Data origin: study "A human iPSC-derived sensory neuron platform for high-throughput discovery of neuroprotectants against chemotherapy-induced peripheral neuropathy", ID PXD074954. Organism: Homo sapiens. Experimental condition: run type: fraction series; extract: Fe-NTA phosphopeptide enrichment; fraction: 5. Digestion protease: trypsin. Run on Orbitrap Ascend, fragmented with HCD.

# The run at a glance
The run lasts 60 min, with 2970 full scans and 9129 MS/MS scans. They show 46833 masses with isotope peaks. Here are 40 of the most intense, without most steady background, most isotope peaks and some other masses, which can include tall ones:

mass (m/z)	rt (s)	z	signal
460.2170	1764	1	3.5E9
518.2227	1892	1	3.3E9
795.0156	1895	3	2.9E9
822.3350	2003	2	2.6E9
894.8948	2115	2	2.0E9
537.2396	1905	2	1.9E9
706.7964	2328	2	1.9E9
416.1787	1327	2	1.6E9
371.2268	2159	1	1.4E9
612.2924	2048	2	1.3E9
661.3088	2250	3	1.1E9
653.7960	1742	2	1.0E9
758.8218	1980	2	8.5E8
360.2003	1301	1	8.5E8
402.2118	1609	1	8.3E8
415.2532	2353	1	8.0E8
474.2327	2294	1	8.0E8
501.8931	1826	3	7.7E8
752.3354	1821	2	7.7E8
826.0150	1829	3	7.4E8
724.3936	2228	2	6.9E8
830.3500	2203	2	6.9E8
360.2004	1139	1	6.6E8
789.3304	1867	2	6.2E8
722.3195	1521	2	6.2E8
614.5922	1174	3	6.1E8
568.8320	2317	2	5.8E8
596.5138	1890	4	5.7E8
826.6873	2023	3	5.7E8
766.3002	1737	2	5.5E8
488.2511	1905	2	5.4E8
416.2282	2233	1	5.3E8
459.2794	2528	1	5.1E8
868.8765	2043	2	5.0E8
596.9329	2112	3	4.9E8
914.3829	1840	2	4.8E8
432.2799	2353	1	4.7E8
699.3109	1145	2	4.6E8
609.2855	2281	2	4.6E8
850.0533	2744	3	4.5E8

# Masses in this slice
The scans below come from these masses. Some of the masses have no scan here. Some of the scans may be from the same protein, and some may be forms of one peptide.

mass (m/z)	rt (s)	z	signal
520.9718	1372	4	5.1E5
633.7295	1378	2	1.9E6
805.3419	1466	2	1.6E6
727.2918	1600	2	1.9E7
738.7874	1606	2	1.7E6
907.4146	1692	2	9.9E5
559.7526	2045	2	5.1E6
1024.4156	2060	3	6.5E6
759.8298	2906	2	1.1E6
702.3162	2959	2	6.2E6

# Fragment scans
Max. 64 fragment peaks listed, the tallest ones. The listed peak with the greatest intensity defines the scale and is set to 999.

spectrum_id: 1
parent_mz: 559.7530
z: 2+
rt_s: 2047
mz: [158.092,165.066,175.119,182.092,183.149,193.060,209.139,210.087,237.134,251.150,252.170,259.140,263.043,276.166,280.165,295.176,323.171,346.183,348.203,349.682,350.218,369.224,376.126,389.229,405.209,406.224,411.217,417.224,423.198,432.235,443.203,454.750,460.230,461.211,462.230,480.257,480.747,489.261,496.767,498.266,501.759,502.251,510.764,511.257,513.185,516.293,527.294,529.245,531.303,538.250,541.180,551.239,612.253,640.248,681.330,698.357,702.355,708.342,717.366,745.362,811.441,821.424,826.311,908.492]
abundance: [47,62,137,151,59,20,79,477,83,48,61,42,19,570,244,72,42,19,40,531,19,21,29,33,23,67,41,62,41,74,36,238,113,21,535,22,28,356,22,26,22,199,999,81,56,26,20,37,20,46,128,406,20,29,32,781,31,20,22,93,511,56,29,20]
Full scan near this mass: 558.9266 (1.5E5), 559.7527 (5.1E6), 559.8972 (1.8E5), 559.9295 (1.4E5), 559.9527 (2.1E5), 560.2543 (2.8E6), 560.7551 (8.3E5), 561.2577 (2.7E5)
Fragment assignments: -
Sequence: unassigned

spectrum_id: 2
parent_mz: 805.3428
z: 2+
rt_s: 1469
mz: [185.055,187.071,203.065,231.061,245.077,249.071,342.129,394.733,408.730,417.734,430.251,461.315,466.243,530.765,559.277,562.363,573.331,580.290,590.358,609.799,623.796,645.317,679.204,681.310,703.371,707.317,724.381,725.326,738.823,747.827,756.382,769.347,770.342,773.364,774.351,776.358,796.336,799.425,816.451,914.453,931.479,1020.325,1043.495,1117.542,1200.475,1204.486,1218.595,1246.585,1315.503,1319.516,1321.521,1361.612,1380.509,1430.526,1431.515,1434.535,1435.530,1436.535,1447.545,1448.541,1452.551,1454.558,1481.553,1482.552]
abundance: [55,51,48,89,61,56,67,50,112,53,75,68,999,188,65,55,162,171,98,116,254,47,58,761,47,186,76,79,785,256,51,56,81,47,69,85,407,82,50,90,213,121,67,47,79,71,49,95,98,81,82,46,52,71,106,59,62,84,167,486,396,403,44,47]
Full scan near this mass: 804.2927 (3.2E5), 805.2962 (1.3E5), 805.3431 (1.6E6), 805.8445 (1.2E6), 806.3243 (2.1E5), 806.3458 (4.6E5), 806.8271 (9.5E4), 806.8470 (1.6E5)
Fragment assignments: 187.071 is internal EG, 231.061 is y2-H2O, 245.077 is internal ED, 249.071 is y2, 342.129 is internal PED, 461.315 is b1, 466.243 is b5 2+, 530.765 is b6 2+, 559.277 is b7 2+, 562.363 is a2, 573.331 is b2-NH3, 590.358 is b2, 623.796 is b8 2+, 679.204 is y6, 681.310 is b9 2+, 738.823 is b10 2+, 796.336 is precursor-H2O 2+, 799.425 is b4-NH3, 816.451 is b4, 914.453 is b5-NH3, 931.479 is b5, 1020.325 is y9, 1043.495 is b6-NH3, 1117.542 is b7, 1218.595 is a8, 1246.585 is b8, 1361.612 is b9
Sequence: (+304.21)-REPEDEGEDDD
Reliability: very strong

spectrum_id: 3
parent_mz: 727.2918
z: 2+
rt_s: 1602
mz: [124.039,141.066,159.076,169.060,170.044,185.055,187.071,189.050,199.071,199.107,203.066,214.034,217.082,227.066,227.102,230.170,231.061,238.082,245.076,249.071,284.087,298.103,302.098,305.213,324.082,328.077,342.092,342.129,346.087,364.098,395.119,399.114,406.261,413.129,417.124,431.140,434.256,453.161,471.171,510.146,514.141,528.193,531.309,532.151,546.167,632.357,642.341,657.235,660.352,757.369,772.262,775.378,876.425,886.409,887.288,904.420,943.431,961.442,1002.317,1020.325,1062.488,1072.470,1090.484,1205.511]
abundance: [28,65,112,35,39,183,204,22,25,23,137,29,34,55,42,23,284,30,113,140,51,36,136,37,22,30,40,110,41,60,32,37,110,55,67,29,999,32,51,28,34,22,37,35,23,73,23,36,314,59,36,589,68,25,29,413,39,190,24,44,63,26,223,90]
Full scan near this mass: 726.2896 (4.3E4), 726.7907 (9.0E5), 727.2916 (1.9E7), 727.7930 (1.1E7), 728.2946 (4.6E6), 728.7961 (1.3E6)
Against scan 2, this peptide measures about 156.10 Da lighter. Shared peaks include that scan's y2 and y9. Moved by the same mass: scan 2's b2 to 434.256 (b1 here), b4 to 660.352 (b3 here), b5 to 775.378 (b4 here), b7 to 961.442 (b6 here), b8 to 1090.484 (b7 here).
Fragment assignments: 159.076 is internal EG-CO, 169.060 is internal EG-H2O, 187.071 is internal EG, 199.107 is internal PE-CO, 217.082 is internal ED-CO, 227.066 is internal ED-H2O, 227.102 is internal PE, 231.061 is y2-H2O, 245.076 is internal ED, 249.071 is y2, 284.087 is internal DEG-H2O, 302.098 is internal DEG, 305.213 is intact tag, 342.129 is internal PED, 346.087 is y3-H2O, 364.098 is y3, 406.261 is a1, 417.124 is internal GEDD, 431.140 is internal EDEG, 434.256 is b1, 471.171 is internal PEDE, 528.193 is internal PEDEG, 531.309 is b2, 532.151 is y5-H2O, 632.357 is a3, 642.341 is b3-H2O, 657.235 is internal PEDEGE, 660.352 is b3, 757.369 is b4-H2O, 775.378 is b4, 876.425 is a5, 886.409 is b5-H2O, 904.420 is b5, 943.431 is b6-H2O, 961.442 is b6, 1002.317 is y9-H2O, 1020.325 is y9, 1062.488 is a7, 1072.470 is b7-H2O, 1090.484 is b7, 1205.511 is b8
Sequence: (+304.21)-EPEDEGEDDD
Reliability: very strong

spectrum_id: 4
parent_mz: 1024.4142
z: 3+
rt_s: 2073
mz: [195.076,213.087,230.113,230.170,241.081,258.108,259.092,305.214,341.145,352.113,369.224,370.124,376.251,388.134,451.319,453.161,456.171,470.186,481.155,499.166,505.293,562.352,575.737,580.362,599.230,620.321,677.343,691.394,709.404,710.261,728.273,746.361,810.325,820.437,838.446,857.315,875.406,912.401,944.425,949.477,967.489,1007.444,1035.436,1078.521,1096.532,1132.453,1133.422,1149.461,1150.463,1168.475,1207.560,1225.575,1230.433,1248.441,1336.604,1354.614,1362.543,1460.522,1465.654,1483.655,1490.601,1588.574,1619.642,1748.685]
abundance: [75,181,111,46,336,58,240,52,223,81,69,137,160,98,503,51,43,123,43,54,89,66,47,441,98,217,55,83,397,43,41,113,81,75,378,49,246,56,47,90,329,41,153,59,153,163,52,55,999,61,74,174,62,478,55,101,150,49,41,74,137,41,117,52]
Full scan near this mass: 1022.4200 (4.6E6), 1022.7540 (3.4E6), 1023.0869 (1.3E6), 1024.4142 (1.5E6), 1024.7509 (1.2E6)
Fragment assignments: 213.087 is internal DP, 230.113 is internal QE-CO, 241.081 is internal EE-H2O, 258.108 is internal QE, 259.092 is internal EE, 305.214 is intact tag, 341.145 is internal PDQ, 370.124 is internal EEE-H2O, 376.251 is b1, 388.134 is internal EEE, 451.319 is y1, 456.171 is internal DPDQ, 470.186 is internal PDQE, 505.293 is b2, 562.352 is y2-H2O, 580.362 is y2, 599.230 is internal PDQEE, 620.321 is b3, 677.343 is b4, 691.394 is y3-H2O, 709.404 is y3, 728.273 is internal PDQEEE, 746.361 is b5-H3PO4, 820.437 is y4-H2O, 838.446 is y4, 875.406 is b6-H3PO4, 912.401 is y12 2+, 949.477 is y5-H2O, 967.489 is y5, 1035.436 is b7-H3PO4, 1078.521 is y6-H2O, 1096.532 is y6, 1133.422 is b7, 1150.463 is b8-H3PO4, 1207.560 is y7-H2O, 1225.575 is y7, 1230.433 is b8-H2O, 1248.441 is b8, 1336.604 is y8-H2O, 1354.614 is y8, 1362.543 is b10-H3PO4, 1460.522 is b10, 1465.654 is y9-H2O, 1483.655 is y9, 1490.601 is b11-H3PO4, 1588.574 is b11, 1619.642 is b12-H3PO4, 1748.685 is b13-H3PO4
Sequence: (+304.21)-AEDGS(+79.97)EC(+57.02)DPDQEEEEEEEEK(+304.21)
Reliability: very strong

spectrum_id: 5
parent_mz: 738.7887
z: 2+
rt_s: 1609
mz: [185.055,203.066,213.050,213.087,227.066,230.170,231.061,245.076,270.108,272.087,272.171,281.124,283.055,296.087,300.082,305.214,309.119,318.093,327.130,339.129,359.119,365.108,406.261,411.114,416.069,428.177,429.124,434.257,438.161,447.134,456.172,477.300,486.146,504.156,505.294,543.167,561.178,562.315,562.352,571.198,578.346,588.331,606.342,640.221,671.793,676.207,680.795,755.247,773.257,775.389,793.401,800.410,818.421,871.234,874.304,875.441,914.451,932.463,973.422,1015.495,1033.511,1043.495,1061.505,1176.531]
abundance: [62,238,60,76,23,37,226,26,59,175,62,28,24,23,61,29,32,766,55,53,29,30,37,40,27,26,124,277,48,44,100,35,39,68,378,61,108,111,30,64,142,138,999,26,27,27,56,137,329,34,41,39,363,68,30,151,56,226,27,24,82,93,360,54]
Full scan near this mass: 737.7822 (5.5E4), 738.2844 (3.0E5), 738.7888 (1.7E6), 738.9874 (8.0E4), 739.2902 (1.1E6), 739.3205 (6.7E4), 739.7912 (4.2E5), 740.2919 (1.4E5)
Fragment assignments: 203.066 is y2-H3PO4, 213.087 is internal PD, 227.066 is internal ED-H2O, 245.076 is internal ED, 270.108 is internal PDG, 305.214 is intact tag, 318.093 is y3-H3PO4, 327.130 is internal PDGG, 359.119 is internal DGGE, 406.261 is a1, 416.069 is y3, 434.257 is b1, 447.134 is y4-H3PO4, 456.172 is internal PDGGE, 477.300 is a2, 504.156 is y5-H3PO4, 505.294 is b2, 561.178 is y6-H3PO4, 571.198 is internal PDGGED, 578.346 is a3, 588.331 is b3-H2O, 606.342 is b3, 676.207 is y7-H3PO4, 773.257 is y8-H3PO4, 800.410 is b5-H2O, 818.421 is b5, 871.234 is y8, 874.304 is y9-H3PO4, 875.441 is b6, 914.451 is b7-H2O, 932.463 is b7, 1033.511 is a8, 1043.495 is b8-H2O, 1061.505 is b8, 1176.531 is b9
Sequence: (+304.21)-EATPDGGEDS(+79.97)D
Reliability: very strong

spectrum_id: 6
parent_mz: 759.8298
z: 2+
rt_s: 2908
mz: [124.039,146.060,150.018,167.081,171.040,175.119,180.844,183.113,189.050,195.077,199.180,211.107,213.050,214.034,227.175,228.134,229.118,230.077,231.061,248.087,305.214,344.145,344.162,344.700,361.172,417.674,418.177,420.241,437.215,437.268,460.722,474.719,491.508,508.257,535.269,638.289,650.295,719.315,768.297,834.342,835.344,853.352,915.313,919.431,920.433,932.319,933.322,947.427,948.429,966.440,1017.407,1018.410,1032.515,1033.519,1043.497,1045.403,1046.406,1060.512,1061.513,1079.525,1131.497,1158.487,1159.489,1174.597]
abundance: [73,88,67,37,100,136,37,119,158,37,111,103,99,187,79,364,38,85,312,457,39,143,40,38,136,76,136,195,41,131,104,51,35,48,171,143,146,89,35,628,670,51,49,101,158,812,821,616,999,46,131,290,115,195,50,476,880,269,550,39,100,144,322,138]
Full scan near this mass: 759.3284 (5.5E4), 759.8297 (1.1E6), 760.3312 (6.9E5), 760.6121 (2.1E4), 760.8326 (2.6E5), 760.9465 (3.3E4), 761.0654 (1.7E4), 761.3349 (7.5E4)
Fragment assignments: 230.077 is y2-H2O, 231.061 is y2-NH3, 248.087 is y2, 305.214 is intact tag, 344.145 is y3-NH3, 361.172 is y3, 420.241 is b1, 535.269 is b2, 650.295 is b3, 719.315 is b4-H3PO4, 834.342 is b5-H3PO4, 835.344 is b5-H3PO4 isotope, 932.319 is b5, 933.322 is b5 isotope, 947.427 is b6-H3PO4, 1017.407 is a6, 1045.403 is b6, 1060.512 is b7-H3PO4, 1158.487 is b7
Sequence: (+304.21)-DDDS(+79.97)DLILND
Reliability: very strong

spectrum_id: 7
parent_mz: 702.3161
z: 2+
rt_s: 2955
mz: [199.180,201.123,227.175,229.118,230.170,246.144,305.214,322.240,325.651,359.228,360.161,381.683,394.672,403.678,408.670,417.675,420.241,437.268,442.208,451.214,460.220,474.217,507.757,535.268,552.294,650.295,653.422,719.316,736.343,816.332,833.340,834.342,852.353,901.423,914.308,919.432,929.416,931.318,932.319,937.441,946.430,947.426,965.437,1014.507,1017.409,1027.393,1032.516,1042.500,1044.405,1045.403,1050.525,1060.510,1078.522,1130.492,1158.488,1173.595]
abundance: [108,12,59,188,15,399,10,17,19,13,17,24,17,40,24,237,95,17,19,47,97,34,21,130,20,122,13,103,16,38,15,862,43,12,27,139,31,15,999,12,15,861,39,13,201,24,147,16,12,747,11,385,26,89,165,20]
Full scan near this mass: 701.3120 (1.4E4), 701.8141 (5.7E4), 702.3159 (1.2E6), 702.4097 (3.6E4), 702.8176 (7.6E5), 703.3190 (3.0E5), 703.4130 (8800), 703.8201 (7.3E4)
Relative to scan 6, this peptide measures about 115.03 Da lighter. Recurring here: scan 6's b1, b2, b3, b5, b6 and b7. Shifted by that mass: that scan's y3 to 246.144 (y2 here).
Fragment assignments: 199.180 is internal LI-CO, 227.175 is internal LI, 229.118 is y2-NH3, 246.144 is y2, 305.214 is intact tag, 359.228 is y3, 420.241 is b1, 535.268 is b2, 650.295 is b3, 719.316 is b4-H3PO4, 834.342 is b5-H3PO4, 914.308 is b5-H2O, 932.319 is b5, 947.426 is b6-H3PO4, 1017.409 is a6, 1027.393 is b6-H2O, 1045.403 is b6, 1060.510 is b7-H3PO4, 1130.492 is a7, 1158.488 is b7, 1173.595 is b8-H3PO4
Sequence: (+304.21)-DDDS(+79.97)DLILN
Reliability: very strong

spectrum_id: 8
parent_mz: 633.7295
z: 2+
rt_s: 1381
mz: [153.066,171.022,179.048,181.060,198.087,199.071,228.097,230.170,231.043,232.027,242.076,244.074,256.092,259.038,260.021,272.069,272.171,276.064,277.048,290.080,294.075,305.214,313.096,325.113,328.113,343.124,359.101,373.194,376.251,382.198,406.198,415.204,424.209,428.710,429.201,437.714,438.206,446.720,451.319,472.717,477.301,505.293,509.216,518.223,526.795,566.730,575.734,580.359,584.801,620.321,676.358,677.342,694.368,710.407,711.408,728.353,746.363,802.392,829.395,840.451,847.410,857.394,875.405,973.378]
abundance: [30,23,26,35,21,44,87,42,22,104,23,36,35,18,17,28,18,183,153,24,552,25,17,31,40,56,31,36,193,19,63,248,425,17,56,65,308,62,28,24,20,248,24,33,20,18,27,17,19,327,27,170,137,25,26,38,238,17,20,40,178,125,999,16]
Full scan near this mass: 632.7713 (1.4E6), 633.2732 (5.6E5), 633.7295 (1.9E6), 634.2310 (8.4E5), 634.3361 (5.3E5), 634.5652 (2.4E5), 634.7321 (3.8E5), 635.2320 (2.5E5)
Relative to scan 4, the neutral mass is about 1804.78 Da lighter. Recurring here: scan 4's b1, b2, b3 and b4.
Fragment assignments: 272.069 is internal EC(+57.02)-H2O, 276.064 is y2-H2O, 290.080 is internal EC(+57.02), 294.075 is y2, 305.214 is intact tag, 376.251 is b1, 477.301 is a2, 505.293 is b2, 620.321 is b3, 677.342 is b4, 746.363 is b5-H3PO4, 875.405 is b6-H3PO4, 973.378 is b6
Sequence: (+304.21)-AEDGS(+79.97)EC(+57.02)D
Reliability: very strong

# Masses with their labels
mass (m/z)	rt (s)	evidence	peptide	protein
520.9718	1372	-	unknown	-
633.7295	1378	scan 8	(+304.21)-AEDGS(+79.97)EC(+57.02)D	ZNF316
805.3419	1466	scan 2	(+304.21)-REPEDEGEDDD	ANP32A
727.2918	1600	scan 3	(+304.21)-EPEDEGEDDD	ANP32A
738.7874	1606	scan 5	(+304.21)-EATPDGGEDS(+79.97)D	DTNBP1
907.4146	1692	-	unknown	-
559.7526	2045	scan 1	unknown	-
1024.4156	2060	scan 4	(+304.21)-AEDGS(+79.97)EC(+57.02)DPDQEEEEEEEEK(+304.21)	ZNF316
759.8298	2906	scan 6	(+304.21)-DDDS(+79.97)DLILND	SLC9A6
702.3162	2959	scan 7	(+304.21)-DDDS(+79.97)DLILN	SLC9A6

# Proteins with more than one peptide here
- Scans 2 and 3: 2 peptides of Acidic leucine-rich nuclear phosphoprotein 32 family member A (ANP32A, P39687). These scans cover residues 239-249 of its 249 residues.
- Scans 4 and 8: 2 peptides of Zinc finger protein 316 (ZNF316, A6NFI3). These scans cover residues 18-37 of its 1004 residues.
- Scans 6 and 7: 2 peptides of Sodium/hydrogen exchanger 6 (SLC9A6, Q92581). These scans cover residues 618-627 of its 701 residues.